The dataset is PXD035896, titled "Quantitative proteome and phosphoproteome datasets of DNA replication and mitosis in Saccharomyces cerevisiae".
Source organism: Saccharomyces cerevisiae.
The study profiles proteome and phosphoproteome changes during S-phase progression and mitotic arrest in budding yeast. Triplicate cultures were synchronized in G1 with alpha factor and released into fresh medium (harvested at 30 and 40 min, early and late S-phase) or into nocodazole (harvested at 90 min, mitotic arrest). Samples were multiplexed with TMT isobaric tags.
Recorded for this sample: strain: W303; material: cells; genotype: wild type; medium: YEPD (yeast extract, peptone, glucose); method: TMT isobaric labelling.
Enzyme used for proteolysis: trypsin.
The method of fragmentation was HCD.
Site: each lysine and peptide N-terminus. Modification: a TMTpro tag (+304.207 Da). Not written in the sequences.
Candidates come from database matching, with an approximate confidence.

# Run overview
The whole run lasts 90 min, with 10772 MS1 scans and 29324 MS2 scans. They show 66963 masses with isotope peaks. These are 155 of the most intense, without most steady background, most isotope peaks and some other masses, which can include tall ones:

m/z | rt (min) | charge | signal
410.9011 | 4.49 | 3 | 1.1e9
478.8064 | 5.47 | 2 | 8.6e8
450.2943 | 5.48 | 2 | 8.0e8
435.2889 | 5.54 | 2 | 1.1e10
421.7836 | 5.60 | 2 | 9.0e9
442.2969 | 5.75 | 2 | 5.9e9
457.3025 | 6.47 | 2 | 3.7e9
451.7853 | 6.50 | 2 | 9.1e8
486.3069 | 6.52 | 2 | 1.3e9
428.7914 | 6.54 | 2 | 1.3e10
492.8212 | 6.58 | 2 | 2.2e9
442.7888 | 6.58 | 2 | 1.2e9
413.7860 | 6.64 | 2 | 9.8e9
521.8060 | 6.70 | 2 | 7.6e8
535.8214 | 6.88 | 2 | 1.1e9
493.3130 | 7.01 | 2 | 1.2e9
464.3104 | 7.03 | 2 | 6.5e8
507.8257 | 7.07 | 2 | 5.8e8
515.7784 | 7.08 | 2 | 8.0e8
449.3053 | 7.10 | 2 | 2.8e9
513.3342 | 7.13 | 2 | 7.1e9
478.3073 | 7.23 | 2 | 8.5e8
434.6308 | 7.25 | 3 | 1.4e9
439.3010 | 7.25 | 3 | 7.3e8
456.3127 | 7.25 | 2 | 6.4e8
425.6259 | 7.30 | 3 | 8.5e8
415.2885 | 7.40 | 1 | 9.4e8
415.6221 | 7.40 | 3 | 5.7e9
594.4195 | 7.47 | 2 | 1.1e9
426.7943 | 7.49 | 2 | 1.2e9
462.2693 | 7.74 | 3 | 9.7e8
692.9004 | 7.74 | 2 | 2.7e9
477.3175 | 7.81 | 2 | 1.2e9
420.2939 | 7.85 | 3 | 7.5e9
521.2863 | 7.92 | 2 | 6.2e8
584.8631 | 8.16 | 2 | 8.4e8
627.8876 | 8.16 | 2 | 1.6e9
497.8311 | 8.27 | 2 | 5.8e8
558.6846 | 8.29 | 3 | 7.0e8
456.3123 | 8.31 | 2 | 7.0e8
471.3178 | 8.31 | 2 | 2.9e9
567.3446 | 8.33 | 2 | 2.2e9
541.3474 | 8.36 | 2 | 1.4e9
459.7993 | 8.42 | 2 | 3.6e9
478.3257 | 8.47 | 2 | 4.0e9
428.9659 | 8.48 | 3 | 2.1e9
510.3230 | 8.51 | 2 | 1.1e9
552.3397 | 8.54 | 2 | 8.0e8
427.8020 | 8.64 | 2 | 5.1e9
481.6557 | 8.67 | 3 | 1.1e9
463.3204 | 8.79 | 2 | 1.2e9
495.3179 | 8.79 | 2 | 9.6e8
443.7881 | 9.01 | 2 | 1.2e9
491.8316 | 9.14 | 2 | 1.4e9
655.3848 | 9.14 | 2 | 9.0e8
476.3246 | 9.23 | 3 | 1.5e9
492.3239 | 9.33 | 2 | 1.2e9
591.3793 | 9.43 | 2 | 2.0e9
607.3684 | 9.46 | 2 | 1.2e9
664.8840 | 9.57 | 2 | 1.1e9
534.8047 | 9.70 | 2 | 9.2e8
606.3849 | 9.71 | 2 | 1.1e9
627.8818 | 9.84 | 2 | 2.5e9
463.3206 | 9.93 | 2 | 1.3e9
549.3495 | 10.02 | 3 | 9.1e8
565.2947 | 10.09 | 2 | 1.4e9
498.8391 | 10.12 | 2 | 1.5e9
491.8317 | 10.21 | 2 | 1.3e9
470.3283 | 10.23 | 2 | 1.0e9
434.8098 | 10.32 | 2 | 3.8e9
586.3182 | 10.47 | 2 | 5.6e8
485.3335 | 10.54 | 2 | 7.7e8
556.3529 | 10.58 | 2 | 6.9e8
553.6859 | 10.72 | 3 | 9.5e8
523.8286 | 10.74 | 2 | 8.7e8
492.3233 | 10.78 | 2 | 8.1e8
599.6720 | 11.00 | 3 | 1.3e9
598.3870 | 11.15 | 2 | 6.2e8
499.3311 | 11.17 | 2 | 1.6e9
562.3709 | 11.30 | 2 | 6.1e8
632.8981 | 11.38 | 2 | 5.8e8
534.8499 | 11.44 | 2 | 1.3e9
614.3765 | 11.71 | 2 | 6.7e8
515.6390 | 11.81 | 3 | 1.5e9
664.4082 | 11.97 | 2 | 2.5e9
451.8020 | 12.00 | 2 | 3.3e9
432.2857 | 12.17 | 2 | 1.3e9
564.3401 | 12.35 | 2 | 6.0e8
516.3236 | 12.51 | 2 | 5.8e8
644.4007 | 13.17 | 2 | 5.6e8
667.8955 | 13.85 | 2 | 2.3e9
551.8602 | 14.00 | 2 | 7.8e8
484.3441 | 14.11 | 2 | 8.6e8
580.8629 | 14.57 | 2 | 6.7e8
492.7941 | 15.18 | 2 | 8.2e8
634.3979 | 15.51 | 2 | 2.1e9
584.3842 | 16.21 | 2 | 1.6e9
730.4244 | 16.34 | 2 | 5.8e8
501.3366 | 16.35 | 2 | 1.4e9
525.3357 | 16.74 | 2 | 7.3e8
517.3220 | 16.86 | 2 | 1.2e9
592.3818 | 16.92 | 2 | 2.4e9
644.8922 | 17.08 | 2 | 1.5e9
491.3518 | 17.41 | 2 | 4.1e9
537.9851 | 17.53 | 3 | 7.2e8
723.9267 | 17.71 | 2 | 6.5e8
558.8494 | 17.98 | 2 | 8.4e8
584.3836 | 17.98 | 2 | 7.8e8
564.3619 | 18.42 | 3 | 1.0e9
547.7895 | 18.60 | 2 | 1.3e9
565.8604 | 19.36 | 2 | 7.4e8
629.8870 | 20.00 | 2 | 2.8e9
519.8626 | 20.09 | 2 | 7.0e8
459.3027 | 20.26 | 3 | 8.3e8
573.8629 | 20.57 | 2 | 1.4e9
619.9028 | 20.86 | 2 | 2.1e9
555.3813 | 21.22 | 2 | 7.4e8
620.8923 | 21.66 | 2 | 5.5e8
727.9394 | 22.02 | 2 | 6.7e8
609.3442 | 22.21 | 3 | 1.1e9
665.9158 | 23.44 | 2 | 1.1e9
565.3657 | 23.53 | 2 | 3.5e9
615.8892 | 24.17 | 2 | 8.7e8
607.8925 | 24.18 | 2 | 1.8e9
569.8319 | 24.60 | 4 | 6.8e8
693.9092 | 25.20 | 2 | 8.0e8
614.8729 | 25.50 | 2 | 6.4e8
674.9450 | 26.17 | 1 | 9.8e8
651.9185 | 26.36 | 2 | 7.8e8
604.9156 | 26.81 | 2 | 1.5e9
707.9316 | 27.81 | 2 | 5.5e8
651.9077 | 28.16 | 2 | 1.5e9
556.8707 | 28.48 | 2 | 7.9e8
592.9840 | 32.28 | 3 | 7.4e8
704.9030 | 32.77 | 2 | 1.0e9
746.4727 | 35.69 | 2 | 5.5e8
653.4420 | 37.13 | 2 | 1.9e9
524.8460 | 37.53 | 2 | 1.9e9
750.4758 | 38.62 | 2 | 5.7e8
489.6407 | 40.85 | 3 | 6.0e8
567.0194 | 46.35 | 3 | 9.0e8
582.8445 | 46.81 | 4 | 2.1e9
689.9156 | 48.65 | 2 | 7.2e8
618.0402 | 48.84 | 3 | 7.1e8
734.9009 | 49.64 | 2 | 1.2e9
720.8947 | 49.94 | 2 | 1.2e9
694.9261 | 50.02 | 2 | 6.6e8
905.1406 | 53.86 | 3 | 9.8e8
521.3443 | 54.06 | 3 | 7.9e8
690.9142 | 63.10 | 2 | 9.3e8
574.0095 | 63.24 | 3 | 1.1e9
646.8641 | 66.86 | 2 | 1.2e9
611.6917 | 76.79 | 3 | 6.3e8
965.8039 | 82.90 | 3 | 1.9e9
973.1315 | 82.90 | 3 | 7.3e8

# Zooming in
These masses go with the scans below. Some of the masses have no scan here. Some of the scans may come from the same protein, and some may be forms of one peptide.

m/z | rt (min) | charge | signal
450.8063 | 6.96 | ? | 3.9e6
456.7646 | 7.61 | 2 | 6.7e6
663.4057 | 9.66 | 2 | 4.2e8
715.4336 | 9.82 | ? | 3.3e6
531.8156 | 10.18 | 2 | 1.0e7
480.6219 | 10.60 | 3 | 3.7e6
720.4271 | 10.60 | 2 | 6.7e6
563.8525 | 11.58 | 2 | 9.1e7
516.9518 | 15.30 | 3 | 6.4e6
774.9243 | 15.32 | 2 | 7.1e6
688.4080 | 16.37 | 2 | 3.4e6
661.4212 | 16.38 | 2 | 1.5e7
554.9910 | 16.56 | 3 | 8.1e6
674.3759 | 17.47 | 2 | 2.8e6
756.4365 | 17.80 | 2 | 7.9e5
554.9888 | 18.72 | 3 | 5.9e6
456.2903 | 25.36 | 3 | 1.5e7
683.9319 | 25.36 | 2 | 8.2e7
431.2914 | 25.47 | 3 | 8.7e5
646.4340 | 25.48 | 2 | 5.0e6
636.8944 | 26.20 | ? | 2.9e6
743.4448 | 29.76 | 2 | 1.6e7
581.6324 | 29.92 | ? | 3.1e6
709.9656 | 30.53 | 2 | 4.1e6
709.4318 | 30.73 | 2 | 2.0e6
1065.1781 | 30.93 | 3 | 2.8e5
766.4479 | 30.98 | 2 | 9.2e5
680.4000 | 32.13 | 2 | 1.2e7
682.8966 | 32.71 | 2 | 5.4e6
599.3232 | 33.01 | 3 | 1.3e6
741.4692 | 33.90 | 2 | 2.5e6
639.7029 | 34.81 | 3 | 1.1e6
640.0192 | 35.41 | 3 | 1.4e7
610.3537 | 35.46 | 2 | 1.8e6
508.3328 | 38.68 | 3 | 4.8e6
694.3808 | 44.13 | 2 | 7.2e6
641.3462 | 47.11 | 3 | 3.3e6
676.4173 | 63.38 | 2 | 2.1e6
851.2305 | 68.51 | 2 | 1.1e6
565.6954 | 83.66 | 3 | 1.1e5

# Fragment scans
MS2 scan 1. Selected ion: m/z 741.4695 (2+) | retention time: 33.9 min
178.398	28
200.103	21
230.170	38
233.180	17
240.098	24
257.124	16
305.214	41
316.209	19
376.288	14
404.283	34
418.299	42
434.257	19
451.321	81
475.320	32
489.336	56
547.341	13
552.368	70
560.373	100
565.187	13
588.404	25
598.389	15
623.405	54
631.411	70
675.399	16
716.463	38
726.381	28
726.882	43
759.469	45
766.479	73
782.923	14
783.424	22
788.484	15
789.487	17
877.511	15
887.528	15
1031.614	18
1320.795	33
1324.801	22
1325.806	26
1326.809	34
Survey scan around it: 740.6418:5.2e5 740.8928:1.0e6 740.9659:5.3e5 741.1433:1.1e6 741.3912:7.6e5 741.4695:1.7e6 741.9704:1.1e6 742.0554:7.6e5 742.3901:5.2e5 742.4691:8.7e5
Fragment matches: 451.321 y1, 766.479 y4, 305.214 intact tag, 716.463 b4, 404.283 b1, 475.320 b2, 588.404 b3, 1031.614 b7, 598.389 y2, 877.511 y5-NH3, 376.288 a1
Hits: {"VAIQPAFK": "very strong, 99%"}
From: Outer spore wall assembly protein SHE10 (SHE10, P53075)

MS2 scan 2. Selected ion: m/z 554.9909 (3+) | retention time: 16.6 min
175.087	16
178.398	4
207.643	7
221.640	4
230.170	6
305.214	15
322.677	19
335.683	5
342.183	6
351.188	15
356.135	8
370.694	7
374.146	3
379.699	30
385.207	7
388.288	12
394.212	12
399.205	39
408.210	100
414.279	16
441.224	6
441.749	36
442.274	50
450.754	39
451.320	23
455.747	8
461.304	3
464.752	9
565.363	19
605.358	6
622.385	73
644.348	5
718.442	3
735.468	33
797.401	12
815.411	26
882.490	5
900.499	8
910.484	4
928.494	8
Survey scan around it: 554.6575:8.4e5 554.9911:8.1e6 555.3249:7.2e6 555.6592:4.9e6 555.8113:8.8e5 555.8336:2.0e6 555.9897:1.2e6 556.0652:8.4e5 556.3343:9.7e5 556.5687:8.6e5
Fragment matches: none
Hits: none found

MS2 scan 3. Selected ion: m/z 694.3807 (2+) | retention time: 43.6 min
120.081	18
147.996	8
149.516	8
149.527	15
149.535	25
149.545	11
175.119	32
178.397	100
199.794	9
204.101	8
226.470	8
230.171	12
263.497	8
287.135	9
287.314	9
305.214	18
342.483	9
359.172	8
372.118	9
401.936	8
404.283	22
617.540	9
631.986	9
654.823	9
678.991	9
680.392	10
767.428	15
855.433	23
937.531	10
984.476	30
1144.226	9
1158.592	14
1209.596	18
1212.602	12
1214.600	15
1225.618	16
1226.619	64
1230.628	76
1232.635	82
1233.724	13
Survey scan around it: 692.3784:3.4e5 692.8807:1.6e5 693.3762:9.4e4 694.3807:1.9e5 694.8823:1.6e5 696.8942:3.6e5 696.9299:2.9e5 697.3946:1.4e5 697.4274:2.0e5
Fragment matches: 175.119 y1, 984.476 y8, 855.433 y7, 404.283 b1, 305.214 intact tag, 120.081 F immonium, 767.428 b4, 937.531 b6, 680.392 b3, 287.135 y2-NH3
Hits: {"VEFSIGFER": "very strong, 99%"}
From: Leucine--tRNA ligase, cytoplasmic (CDC60, P26637)

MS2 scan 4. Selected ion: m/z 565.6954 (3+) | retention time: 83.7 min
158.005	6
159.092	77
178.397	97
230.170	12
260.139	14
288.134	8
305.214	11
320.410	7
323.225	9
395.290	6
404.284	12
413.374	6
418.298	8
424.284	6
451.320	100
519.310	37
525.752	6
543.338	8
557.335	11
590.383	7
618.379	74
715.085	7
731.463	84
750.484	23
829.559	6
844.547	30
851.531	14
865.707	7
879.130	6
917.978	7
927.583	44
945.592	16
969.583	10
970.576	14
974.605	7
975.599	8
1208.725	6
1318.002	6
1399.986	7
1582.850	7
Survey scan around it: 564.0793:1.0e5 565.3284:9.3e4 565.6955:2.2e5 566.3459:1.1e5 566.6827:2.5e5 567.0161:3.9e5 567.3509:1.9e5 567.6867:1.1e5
Fragment matches: 451.320 y1, 731.463 b4, 159.092 W immonium, 618.379 b3, 927.583 b6-H2O, 519.310 b2, 844.547 b5, 750.484 y3, 945.592 b6, 851.531 y4, 260.139 TW-CO internal, 404.284 b1, 305.214 intact tag, 288.134 TW internal, 590.383 a3
Hits: {"VDVLLTWLK": "very strong, 99%"}
From: Ribosomal lysine N-methyltransferase 2 (RKM2, Q03942)

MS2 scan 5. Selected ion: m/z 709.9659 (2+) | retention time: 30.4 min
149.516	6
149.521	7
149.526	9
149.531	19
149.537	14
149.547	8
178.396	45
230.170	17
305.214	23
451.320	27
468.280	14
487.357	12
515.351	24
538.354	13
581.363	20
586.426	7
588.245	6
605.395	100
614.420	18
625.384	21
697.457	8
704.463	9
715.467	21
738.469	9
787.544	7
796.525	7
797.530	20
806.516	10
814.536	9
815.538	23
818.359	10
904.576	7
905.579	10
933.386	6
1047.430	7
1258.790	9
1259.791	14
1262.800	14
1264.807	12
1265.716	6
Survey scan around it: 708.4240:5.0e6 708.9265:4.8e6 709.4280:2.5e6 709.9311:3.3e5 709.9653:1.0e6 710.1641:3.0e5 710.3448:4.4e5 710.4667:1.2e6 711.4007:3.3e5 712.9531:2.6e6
Fragment matches: 605.395 y3, 451.320 y1, 515.351 b2, 305.214 intact tag, 715.467 b4, 614.420 b3, 487.357 a2, 704.463 y4, 814.536 b5, 697.457 b4-H2O, 796.525 b5-H2O, 586.426 a3, 904.576 y6
Hits: {"PIVTVPGK": "very strong, 98%"}
From: Leucine--tRNA ligase, cytoplasmic (CDC60, P26637)

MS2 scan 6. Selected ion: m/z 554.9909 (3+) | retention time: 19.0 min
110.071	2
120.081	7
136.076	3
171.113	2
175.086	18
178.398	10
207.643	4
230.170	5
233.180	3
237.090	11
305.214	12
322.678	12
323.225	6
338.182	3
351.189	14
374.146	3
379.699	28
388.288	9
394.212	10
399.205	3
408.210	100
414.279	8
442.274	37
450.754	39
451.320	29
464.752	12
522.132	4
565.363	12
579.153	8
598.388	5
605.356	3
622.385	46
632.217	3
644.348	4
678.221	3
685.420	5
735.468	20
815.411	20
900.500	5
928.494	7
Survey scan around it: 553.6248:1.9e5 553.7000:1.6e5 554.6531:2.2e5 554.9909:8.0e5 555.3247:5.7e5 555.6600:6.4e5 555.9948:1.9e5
Fragment matches: none
Hits: none found

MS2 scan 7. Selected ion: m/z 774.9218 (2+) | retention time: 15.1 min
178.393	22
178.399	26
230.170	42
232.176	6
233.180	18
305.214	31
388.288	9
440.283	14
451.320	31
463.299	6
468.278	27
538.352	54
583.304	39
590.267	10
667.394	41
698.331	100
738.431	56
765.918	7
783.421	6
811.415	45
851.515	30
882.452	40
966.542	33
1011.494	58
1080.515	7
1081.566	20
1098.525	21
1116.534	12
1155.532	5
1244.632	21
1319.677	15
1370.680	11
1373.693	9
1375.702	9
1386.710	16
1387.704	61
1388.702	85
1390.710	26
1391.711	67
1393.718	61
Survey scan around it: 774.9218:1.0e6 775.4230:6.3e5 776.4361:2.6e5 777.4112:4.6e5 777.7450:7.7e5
Fragment matches: 698.331 b3, 1011.494 b6, 738.431 y4, 538.352 y2, 811.415 b4, 667.394 y3, 882.452 b5, 583.304 b2, 966.542 y6, 451.320 y1, 305.214 intact tag, 851.515 y5, 468.278 b1, 1098.525 b7, 1081.566 y7, 440.283 a1, 1080.515 b7-H2O, 765.918 precursor-H2O++, 783.421 a4
Hits: {"YDDIAESK": "very strong, 99%"}
From: 60S ribosomal subunit assembly/export protein LOC1 (LOC1, P43586)

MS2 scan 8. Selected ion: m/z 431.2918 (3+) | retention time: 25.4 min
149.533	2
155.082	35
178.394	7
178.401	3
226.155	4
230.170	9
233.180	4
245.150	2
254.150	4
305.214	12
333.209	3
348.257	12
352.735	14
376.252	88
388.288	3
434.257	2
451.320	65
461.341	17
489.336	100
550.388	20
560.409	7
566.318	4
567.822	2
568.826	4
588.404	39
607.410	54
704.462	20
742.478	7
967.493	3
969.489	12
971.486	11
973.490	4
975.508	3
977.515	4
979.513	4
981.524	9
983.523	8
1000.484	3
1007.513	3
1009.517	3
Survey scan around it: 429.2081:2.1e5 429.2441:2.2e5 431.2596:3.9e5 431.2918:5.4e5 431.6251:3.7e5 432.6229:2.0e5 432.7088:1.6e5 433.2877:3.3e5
Fragment matches: 489.336 b2, 376.252 b1, 451.320 y1, 607.410 y3, 588.404 b3, 155.082 PG internal, 550.388 y2, 704.462 y4, 461.341 a2, 352.735 y4++, 305.214 intact tag, 348.257 a1, 560.409 a3, 742.478 b5, 254.150 VPG internal
Hits: {"AIVPGVK": "very strong, 99%"}
From: 60S ribosomal subunit assembly/export protein LOC1 (LOC1, P43586)

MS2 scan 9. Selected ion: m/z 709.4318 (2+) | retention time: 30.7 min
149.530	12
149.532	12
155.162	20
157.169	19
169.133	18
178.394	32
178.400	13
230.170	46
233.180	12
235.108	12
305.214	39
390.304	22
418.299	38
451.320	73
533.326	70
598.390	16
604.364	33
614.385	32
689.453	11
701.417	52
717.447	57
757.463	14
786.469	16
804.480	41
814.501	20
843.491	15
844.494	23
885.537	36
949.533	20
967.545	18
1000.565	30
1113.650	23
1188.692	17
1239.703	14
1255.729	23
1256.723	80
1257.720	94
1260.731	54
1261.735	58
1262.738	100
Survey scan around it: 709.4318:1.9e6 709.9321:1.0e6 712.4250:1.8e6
Fragment matches: 451.320 y1, 533.326 b2, 717.447 b4, 701.417 y3, 804.480 b5, 305.214 intact tag, 418.299 b1, 885.537 y5, 604.364 b3, 614.385 y2, 1000.565 y6, 390.304 a1, 814.501 y4, 949.533 b6-H2O, 967.545 b6, 786.469 b5-H2O, 689.453 a4
Hits: {"IDALSYK": "very strong, 99%"}
From: Actin cytoskeleton-regulatory complex protein PAN1 (PAN1, P32521)

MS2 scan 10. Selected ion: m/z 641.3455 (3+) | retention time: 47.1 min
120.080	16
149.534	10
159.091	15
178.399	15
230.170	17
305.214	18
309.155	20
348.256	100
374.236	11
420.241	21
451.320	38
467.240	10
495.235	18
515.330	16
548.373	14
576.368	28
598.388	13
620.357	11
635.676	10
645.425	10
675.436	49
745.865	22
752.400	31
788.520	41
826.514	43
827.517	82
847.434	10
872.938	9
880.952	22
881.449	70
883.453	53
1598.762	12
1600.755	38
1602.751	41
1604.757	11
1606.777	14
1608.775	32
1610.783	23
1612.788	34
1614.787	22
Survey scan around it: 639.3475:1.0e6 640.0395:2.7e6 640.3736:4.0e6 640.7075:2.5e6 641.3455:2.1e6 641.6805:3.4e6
Fragment matches: none
Hits: no confident match

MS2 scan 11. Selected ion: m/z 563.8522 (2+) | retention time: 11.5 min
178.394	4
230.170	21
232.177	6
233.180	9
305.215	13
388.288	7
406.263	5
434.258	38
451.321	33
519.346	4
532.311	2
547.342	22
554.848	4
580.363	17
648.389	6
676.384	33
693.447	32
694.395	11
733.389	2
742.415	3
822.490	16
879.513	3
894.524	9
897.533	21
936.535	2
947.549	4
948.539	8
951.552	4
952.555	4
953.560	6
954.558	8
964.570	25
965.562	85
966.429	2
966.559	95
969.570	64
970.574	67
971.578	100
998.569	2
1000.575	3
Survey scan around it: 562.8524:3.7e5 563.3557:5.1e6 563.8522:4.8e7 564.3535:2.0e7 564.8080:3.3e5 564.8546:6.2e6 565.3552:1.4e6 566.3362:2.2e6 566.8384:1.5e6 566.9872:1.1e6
Fragment matches: none
Hits: no confident match

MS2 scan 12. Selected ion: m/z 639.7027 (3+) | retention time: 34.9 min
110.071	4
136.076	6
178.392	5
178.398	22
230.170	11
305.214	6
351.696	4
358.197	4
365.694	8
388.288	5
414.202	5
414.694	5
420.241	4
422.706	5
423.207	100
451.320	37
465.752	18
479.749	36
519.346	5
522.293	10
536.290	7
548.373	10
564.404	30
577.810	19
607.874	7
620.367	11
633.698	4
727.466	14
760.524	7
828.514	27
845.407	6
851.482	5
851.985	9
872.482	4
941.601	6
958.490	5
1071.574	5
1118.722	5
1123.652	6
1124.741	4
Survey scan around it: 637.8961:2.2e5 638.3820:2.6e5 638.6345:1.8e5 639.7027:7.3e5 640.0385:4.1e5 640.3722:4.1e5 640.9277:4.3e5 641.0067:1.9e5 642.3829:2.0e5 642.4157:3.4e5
Fragment matches: none
Hits: not identified

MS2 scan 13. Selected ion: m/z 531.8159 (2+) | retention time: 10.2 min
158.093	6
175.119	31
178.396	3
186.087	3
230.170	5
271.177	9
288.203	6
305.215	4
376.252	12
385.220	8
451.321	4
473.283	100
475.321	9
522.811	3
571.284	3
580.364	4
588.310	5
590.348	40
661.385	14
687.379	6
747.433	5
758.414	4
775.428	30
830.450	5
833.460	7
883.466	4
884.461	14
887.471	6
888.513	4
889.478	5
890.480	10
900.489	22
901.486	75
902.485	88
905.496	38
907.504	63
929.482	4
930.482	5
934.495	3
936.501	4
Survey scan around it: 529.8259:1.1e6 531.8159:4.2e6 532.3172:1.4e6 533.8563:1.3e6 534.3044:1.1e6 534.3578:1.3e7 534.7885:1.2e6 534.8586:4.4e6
Fragment matches: 473.283 y4, 590.348 b3, 175.119 y1, 775.428 b5, 661.385 b4, 376.252 b1, 475.321 b2, 271.177 y2-NH3, 385.220 y3-NH3, 687.379 y6, 158.093 y1-NH3, 288.203 y2, 588.310 y5, 747.433 a5, 888.513 b6, 305.215 intact tag, 522.811 precursor-H2O++, 186.087 AN internal, 571.284 y5-NH3
Hits: {"AVDANLR": "very strong, 99%"}
From: Homoisocitrate dehydrogenase, mitochondrial (LYS12, P40495)

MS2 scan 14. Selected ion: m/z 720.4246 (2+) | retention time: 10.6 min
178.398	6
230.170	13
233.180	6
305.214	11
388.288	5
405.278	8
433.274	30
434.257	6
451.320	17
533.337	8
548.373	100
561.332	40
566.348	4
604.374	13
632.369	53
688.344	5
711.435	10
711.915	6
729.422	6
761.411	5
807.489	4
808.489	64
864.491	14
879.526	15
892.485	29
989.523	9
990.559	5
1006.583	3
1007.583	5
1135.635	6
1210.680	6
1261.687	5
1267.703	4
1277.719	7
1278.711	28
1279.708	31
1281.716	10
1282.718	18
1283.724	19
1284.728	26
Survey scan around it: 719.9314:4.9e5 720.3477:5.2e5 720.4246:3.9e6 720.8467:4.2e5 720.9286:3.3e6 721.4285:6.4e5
Fragment matches: 548.373 y2, 808.489 y4, 632.369 b3, 561.332 b2, 433.274 b1, 892.485 b5, 451.320 y1, 879.526 y5, 864.491 a5, 604.374 a3, 305.214 intact tag, 711.435 y3, 405.278 a1, 533.337 a2, 711.915 precursor-NH3++, 729.422 b4, 1007.583 y6, 990.559 y6-NH3
Hits: {"QQAPYPK": "strong, 85%", "none of these": "very weak, 15%"}

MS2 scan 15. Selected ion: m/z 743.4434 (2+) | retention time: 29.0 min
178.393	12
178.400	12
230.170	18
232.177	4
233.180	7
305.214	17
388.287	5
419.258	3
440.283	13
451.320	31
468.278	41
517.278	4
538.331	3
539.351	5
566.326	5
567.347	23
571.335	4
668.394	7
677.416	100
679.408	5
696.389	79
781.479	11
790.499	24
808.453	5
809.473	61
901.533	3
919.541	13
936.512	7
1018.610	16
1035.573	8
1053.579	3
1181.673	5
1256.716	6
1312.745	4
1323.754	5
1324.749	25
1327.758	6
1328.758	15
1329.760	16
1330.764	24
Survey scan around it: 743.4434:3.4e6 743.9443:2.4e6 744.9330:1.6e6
Fragment matches: 677.416 y3, 696.389 b3, 809.473 b4, 468.278 b1, 451.320 y1, 790.499 y4, 567.347 b2, 305.214 intact tag, 1018.610 y6, 919.541 y5, 440.283 a1, 781.479 a4, 1035.573 b6, 668.394 a3, 539.351 a2, 901.533 y5-H2O
Hits: {"YVELPEK": "very strong, 99%"}
From: Pyrroline-5-carboxylate reductase (PRO3, P32263)

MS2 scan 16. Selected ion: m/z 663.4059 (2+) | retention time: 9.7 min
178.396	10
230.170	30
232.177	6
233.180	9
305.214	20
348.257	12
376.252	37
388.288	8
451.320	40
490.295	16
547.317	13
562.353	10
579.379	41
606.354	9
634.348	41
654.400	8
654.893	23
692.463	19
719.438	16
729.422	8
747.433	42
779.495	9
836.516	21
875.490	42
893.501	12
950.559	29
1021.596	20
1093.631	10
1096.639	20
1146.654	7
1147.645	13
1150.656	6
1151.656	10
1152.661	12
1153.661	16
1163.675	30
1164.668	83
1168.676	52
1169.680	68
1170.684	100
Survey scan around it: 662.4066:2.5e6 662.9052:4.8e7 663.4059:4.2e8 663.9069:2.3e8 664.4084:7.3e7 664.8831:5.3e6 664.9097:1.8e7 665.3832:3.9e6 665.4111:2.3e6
Fragment matches: 875.490 b6, 747.433 b5, 634.348 b4, 579.379 y2, 451.320 y1, 376.252 b1, 950.559 y6, 654.893 precursor-NH3++, 836.516 y5, 305.214 intact tag, 692.463 y3, 490.295 b2, 719.438 a5, 547.317 b3, 348.257 a1, 562.353 y2-NH3, 606.354 a4, 779.495 y4, 654.400 precursor-H2O++, 729.422 b5-H2O
Hits: {"ANGSIQK": "very strong, 99%"}
From: Large ribosomal subunit protein eL21A (RPL21A, Q02753) (or a close relative)

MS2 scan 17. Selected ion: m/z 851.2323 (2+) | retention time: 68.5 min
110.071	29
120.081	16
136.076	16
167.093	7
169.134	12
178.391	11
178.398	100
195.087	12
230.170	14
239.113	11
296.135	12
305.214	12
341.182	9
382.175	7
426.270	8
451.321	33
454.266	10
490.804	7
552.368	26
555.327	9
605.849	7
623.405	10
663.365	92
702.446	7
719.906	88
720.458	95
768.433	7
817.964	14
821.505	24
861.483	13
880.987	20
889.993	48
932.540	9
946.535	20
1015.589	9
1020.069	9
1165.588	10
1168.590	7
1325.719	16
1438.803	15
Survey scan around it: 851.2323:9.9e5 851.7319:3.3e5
Fragment matches: none
Hits: no peptide assigned

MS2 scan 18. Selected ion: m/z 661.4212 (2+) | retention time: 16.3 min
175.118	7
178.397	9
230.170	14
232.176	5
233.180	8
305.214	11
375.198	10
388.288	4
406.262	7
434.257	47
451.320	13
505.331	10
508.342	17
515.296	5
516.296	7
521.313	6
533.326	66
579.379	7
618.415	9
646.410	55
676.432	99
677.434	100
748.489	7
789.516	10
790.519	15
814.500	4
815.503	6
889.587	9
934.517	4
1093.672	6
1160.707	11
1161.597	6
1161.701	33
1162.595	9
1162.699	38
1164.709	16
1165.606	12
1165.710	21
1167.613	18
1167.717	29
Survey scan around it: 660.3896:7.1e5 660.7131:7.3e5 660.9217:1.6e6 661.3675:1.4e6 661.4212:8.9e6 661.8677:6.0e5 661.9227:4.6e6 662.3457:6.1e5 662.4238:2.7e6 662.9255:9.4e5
Fragment matches: 676.432 y4, 533.326 b2, 646.410 b3, 434.257 b1, 508.342 y2, 451.320 y1, 305.214 intact tag, 789.516 y5, 505.331 a2, 618.415 a3, 579.379 y3, 406.262 a1, 814.500 b5
Hits: {"EVIPAGK": "very strong, 99%"}
From: Homoisocitrate dehydrogenase, mitochondrial (LYS12, P40495)

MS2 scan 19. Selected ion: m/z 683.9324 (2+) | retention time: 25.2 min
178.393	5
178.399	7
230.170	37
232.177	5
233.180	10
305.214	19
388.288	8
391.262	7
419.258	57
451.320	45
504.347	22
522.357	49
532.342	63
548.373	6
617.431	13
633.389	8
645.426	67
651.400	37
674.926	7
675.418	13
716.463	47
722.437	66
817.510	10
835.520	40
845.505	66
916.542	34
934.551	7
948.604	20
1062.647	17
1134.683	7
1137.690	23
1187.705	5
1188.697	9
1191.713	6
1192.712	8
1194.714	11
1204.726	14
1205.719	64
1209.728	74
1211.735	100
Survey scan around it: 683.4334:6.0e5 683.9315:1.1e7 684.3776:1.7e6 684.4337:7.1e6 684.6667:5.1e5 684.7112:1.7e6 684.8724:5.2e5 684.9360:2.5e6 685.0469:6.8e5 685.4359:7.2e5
Fragment matches: 645.426 b3, 722.437 y4, 845.505 b5, 532.342 b2, 419.258 b1, 522.357 y2, 716.463 b4, 451.320 y1, 835.520 y5, 651.400 y3, 916.542 b6, 504.347 a2, 948.604 y6, 305.214 intact tag, 675.418 precursor-NH3++, 617.431 a3, 817.510 y5-H2O, 633.389 y3-H2O, 391.262 a1, 674.926 precursor-H2O++
Hits: {"NLLAEAK": "very strong, 99%"}
From: Leucine--tRNA ligase, cytoplasmic (CDC60, P26637) (or a close relative)

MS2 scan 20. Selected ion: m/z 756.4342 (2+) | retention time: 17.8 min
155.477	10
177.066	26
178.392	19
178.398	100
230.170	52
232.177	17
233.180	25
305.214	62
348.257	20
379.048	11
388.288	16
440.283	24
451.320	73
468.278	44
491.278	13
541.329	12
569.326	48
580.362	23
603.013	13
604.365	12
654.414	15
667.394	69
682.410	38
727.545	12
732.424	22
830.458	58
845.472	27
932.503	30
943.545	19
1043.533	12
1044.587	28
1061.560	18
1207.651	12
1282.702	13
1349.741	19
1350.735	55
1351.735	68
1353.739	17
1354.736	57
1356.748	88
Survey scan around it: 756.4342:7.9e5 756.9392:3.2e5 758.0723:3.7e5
Fragment matches: 451.320 y1, 667.394 y3, 305.214 intact tag, 830.458 y4, 569.326 b2, 468.278 b1, 682.410 b3, 932.503 b5, 1044.587 y6, 845.472 b4, 440.283 a1, 580.362 y2, 943.545 y5, 654.414 a3, 541.329 a2, 1043.533 b6-H2O
Hits: {"YTIYSEK": "very strong, 99%"}
From: Leucine--tRNA ligase, cytoplasmic (CDC60, P26637)

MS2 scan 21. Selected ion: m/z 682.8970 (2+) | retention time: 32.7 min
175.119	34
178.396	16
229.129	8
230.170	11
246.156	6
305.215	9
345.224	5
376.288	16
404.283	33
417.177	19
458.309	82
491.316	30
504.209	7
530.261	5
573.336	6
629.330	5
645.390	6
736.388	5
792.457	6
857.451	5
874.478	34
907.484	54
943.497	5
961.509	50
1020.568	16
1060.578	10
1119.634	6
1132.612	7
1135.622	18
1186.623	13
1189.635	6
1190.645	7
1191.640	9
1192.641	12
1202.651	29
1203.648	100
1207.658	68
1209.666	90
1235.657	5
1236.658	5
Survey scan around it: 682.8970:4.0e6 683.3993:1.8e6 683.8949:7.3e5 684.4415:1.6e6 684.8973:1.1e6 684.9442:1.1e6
Fragment matches: 458.309 y4, 907.484 b6, 961.509 y9, 175.119 y1, 874.478 y8, 404.283 b1, 491.316 b2, 417.177 PGFD internal, 1020.568 b7, 376.288 a1, 305.215 intact tag, 229.129 y2-NH3, 645.390 b4, 246.156 y2, 573.336 y5, 1119.634 b8, 792.457 b5, 530.261 PGFDI internal, 943.497 y9-H2O, 345.224 y3, 857.451 y8-NH3, 629.330 PGFDIV internal
Hits: {"VSPGFDIVAR": "very strong, 99%"}
From: Outer spore wall assembly protein SHE10 (SHE10, P53075)

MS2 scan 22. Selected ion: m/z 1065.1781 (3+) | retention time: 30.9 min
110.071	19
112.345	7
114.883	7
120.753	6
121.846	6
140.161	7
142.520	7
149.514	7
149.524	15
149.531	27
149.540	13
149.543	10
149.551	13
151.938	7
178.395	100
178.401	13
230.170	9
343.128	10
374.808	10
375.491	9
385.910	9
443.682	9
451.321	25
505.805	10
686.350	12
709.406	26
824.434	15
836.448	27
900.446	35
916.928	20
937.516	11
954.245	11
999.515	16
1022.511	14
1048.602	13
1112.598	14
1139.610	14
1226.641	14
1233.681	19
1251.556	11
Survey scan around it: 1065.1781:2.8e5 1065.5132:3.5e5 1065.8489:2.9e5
Fragment matches: 900.446 b5, 836.448 b5-CH4SO, 709.406 y3, 451.321 y1, 1233.681 b9-CH4SO, 110.071 H immonium, 999.515 b6, 824.434 y4, 1226.641 b8, 1112.598 b7, 1139.610 y7, 1048.602 b7-CH4SO, 686.350 b3, 937.516 y5
Hits: {"M(ox)AYVDVINAHM(ox)GADDDTTLDEEK": "strong, 90%"}
From: Outer spore wall assembly protein SHE10 (SHE10, P53075)

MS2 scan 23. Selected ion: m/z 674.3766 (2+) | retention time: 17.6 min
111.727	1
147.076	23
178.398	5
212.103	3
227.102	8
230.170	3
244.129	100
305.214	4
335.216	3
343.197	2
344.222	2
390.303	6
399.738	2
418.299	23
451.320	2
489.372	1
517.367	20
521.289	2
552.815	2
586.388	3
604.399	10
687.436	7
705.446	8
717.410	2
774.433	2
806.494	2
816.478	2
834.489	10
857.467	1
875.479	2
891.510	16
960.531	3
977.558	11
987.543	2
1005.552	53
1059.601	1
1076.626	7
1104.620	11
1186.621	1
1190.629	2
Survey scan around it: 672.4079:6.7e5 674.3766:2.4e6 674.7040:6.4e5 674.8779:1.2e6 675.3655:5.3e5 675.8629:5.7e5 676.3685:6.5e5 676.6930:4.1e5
Fragment matches: 244.129 y2, 1005.552 b7, 147.076 y1, 418.299 b1, 517.367 b2, 891.510 b6, 977.558 a7, 1104.620 b8, 834.489 b5, 604.399 b3, 705.446 b4, 227.102 y2-NH3, 687.436 b4-H2O, 1076.626 a8, 390.303 a1, 305.214 intact tag, 586.388 b3-H2O, 816.478 b5-H2O, 343.197 y3, 987.543 b7-H2O, 806.494 a5, 489.372 a2
Hits: {"IVSTEGNVPQ": "very strong, 99%"}
From: Large ribosomal subunit protein eL21A (RPL21A, Q02753) (or a close relative)

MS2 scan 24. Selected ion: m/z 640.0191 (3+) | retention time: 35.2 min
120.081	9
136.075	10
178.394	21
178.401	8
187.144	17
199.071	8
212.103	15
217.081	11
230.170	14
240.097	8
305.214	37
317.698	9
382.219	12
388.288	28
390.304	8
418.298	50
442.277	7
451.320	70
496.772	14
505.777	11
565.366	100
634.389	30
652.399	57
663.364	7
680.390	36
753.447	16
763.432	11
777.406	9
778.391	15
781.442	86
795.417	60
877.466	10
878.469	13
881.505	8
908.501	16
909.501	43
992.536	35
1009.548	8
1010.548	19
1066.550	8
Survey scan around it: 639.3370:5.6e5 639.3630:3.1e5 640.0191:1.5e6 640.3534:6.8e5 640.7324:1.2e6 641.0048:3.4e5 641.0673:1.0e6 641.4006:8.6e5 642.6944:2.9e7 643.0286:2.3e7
Fragment matches: 565.366 b2, 781.442 b4, 451.320 y1, 795.417 y4, 652.399 b3, 418.298 b1, 909.501 b5, 305.214 intact tag, 680.390 y3, 992.536 b6-H2O, 634.389 b3-H2O, 1010.548 b6, 908.501 y5, 753.447 a4, 778.391 y4-NH3, 217.081 SE internal, 763.432 b4-H2O, 120.081 F immonium, 777.406 y4-H2O, 1009.548 y6, 199.071 SE-H2O internal, 390.304 a1, 881.505 a5, 663.364 y3-NH3
Hits: {"LFSEQTLDDNK": "very strong, 99%"}
From: Leucine--tRNA ligase, cytoplasmic (CDC60, P26637)

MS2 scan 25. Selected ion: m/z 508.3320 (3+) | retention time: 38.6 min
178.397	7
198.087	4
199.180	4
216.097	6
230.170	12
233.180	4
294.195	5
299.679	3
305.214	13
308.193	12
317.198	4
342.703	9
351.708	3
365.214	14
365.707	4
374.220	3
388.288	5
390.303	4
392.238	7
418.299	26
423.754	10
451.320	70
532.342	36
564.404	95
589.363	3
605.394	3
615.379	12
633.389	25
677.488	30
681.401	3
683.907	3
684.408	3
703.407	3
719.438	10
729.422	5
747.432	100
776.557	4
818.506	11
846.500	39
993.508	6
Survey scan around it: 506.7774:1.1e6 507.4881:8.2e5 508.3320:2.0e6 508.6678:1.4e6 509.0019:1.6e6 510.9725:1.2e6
Fragment matches: 747.432 b4, 564.404 y2, 451.320 y1, 846.500 b5, 532.342 b2, 677.488 y3, 418.299 b1, 633.389 b3, 305.214 intact tag, 615.379 b3-H2O, 818.506 a5, 719.438 a4, 216.097 NT internal, 729.422 b4-H2O, 390.303 a1, 198.087 NT-H2O internal, 776.557 y4, 605.394 a3
Hits: {"LNTNVILK": "very strong, 99%"}
From: Threonine dehydratase, mitochondrial (ILV1, P00927)

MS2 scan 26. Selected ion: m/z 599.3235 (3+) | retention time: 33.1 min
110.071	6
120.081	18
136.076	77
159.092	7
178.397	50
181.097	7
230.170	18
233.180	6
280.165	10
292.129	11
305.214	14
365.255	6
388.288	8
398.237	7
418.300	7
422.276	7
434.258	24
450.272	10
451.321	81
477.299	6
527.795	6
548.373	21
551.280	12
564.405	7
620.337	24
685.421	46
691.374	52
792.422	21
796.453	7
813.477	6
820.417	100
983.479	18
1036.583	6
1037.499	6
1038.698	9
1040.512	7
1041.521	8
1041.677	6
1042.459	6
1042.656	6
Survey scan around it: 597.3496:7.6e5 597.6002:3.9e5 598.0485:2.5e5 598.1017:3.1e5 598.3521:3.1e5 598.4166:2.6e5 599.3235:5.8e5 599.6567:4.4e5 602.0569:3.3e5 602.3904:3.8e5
Fragment matches: 820.417 b4, 451.321 y1, 136.076 Y immonium, 691.374 b3, 685.421 y3, 620.337 b2, 434.258 b1, 792.422 a4, 120.081 F immonium, 983.479 b5, 305.214 intact tag, 292.129 YQ internal, 796.453 y4-NH3, 159.092 W immonium, 398.237 y4-H2O++, 813.477 y4
Hits: {"EWAEYQSFK": "strong, 95%"}
From: Chromatin-remodeling ATPase INO80 (INO80, P53115)

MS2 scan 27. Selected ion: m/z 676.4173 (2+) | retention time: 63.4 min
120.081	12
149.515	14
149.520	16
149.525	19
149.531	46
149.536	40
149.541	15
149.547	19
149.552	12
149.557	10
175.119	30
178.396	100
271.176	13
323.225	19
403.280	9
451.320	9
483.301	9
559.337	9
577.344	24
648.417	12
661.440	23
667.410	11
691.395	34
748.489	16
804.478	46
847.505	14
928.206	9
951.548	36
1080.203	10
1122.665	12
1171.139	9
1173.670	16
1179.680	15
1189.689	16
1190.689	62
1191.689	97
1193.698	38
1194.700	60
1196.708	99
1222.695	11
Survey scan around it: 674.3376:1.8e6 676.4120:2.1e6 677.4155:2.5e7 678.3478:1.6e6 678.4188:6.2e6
Fragment matches: 804.478 b5, 951.548 b6, 691.395 b4, 175.119 y1, 661.440 y5, 847.505 y7, 271.176 y2-NH3, 120.081 F immonium, 667.410 precursor-H2O++
Hits: {"SIGELFILR": "very strong, 98%"}
From: Sporulation protein RMD1 (RMD1, Q03441)

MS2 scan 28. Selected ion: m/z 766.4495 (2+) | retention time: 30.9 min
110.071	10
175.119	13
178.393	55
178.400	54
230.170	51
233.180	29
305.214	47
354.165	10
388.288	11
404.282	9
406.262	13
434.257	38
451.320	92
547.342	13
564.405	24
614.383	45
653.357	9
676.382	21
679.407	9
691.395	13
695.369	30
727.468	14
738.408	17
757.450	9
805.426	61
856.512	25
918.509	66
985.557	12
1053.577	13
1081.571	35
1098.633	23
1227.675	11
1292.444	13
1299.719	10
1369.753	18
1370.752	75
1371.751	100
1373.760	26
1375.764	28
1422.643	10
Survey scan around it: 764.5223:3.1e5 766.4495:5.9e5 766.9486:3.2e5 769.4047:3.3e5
Fragment matches: 451.320 y1, 918.509 b5, 805.426 b4, 305.214 intact tag, 614.383 y2, 434.257 b1, 1081.571 b6, 856.512 y4, 1098.633 y6, 676.382 b3, 727.468 y3, 547.342 b2, 406.262 a1, 1053.577 a6, 985.557 y5
Hits: {"ELEELYK": "very strong, 98%"}
From: Glutathione peroxidase-like peroxiredoxin 2 (GPX2, P38143)

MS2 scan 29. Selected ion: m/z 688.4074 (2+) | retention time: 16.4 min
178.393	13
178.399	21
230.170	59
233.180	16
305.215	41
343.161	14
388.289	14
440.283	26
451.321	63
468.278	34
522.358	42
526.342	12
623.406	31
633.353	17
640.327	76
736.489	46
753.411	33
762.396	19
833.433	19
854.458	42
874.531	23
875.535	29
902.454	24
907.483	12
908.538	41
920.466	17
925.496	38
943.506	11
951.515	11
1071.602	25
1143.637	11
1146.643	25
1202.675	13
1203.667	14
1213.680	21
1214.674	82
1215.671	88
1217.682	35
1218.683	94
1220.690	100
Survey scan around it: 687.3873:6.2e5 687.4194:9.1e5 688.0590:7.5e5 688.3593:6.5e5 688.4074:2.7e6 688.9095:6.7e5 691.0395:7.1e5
Fragment matches: 640.327 b3, 451.321 y1, 736.489 y4, 854.458 b5, 522.358 y2, 908.538 y6, 305.215 intact tag, 925.496 b6, 468.278 b1, 753.411 b4, 623.406 y3, 440.283 a1, 907.483 b6-H2O
Hits: {"YGDLTAK": "very strong, 99%"}
From: Leucine--tRNA ligase, cytoplasmic (CDC60, P26637)

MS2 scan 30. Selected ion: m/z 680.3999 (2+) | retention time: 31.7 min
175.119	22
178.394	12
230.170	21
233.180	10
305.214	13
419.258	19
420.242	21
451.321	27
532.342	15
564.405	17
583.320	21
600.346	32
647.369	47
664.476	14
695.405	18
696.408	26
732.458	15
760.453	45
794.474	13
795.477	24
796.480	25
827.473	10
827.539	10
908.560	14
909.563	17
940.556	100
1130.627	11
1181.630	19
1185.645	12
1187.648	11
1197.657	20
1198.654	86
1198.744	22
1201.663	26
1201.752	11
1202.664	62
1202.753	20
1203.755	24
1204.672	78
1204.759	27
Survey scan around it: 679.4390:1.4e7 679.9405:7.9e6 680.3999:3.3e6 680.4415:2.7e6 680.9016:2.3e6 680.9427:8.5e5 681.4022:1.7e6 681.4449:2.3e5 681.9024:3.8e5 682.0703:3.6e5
Fragment matches: 940.556 y8, 647.369 b3, 760.453 b4, 600.346 y5, 696.408 y6-NH3, 175.119 y1, 420.242 b1, 583.320 y5-NH3, 732.458 a4, 305.214 intact tag, 827.473 y7
Hits: {"DLNIPTLNR": "very strong, 99%"}
From: 60S ribosomal subunit assembly/export protein LOC1 (LOC1, P43586)

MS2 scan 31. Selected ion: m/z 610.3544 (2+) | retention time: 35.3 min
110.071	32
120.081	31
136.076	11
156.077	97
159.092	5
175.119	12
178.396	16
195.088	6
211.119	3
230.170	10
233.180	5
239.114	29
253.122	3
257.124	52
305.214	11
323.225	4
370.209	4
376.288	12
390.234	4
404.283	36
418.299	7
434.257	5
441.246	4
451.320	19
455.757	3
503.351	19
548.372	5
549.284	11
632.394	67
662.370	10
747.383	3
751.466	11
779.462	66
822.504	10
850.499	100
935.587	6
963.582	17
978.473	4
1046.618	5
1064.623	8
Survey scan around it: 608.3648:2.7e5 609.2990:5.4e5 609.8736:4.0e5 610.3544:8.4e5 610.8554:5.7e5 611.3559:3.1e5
Fragment matches: 850.499 b5, 156.077 y1, 632.394 b3, 779.462 b4, 257.124 y2, 404.283 b1, 110.071 H immonium, 120.081 F immonium, 239.114 y2-H2O, 503.351 b2, 963.582 b6, 376.288 a1, 305.214 intact tag, 751.466 a4, 822.504 a5, 1064.623 b7, 935.587 a6, 1046.618 b7-H2O, 370.209 y3, 441.246 y4
Hits: {"VVEFAITH": "very strong, 99%"}
From: Proteasome subunit alpha type-1 (SCL1, P21243)

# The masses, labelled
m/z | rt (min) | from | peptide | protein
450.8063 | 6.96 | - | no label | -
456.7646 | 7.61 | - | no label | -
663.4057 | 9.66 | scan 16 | ANGSIQK | RPL21A (or a close relative)
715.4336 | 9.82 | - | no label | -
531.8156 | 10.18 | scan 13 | AVDANLR | LYS12
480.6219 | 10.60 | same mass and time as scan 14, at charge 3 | QQAPYPK | -
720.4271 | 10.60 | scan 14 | QQAPYPK | -
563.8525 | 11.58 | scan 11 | no label | -
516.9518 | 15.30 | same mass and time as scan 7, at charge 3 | YDDIAESK | LOC1
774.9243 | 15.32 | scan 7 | YDDIAESK | LOC1
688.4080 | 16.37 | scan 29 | YGDLTAK | CDC60
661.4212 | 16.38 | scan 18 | EVIPAGK | LYS12
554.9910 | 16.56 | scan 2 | no label | -
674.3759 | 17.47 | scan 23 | IVSTEGNVPQ | RPL21A (or a close relative)
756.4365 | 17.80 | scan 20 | YTIYSEK | CDC60
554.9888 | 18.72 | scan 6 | no label | -
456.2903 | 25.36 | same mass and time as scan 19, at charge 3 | NLLAEAK | CDC60 (or a close relative)
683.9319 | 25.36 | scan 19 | NLLAEAK | CDC60 (or a close relative)
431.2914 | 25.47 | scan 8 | AIVPGVK | LOC1
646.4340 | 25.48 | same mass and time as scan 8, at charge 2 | AIVPGVK | LOC1
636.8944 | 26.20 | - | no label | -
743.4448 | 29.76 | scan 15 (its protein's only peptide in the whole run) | YVELPEK | PRO3 (rests on one peptide)
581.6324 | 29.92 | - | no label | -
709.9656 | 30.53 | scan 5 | PIVTVPGK | CDC60
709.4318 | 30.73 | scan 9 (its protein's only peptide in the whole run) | IDALSYK | PAN1 (rests on one peptide)
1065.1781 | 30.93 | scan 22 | M(ox)AYVDVINAHM(ox)GADDDTTLDEEK | SHE10
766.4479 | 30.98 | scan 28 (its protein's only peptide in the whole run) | ELEELYK | GPX2 (rests on one peptide)
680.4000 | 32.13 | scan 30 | DLNIPTLNR | LOC1
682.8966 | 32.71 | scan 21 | VSPGFDIVAR | SHE10
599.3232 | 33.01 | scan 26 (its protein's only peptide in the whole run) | EWAEYQSFK | INO80 (rests on one peptide)
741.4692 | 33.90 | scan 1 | VAIQPAFK | SHE10
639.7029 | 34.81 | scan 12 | no label | -
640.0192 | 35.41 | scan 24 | LFSEQTLDDNK | CDC60
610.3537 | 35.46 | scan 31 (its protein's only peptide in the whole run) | VVEFAITH | SCL1 (rests on one peptide)
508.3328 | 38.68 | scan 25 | LNTNVILK | ILV1
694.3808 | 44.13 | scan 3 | VEFSIGFER | CDC60
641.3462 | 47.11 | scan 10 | no label | -
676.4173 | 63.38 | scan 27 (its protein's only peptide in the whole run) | SIGELFILR | RMD1 (rests on one peptide)
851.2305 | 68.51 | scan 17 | no label | -
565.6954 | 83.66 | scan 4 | VDVLLTWLK | RKM2

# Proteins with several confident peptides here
- Scans 1, 21 and 22: 3 peptides of Outer spore wall assembly protein SHE10 (SHE10, P53075). These scans cover residues 61-70, 90-97 and 433-455 of its 577 residues.
- Scans 3, 5, 19, 20, 24 and 29: 6 peptides of Leucine--tRNA ligase, cytoplasmic (CDC60, P26637). These scans cover residues 83-91, 251-257, 368-375, 453-459, 474-480 and 970-980 of its 1090 residues. 1 of the peptides could also come from a close relative.
- Scans 7, 8 and 30: 3 peptides of 60S ribosomal subunit assembly/export protein LOC1 (LOC1, P43586). These scans cover residues 74-89 and 119-126 of its 204 residues.
- Scans 13 and 18: 2 peptides of Homoisocitrate dehydrogenase, mitochondrial (LYS12, P40495). These scans cover residues 37-43 and 339-345 of its 371 residues.
- Scans 16 and 23: 2 peptides of Large ribosomal subunit protein eL21A (RPL21A, Q02753). These scans cover residues 44-50 and 140-149 of its 160 residues. Each could also come from a close relative.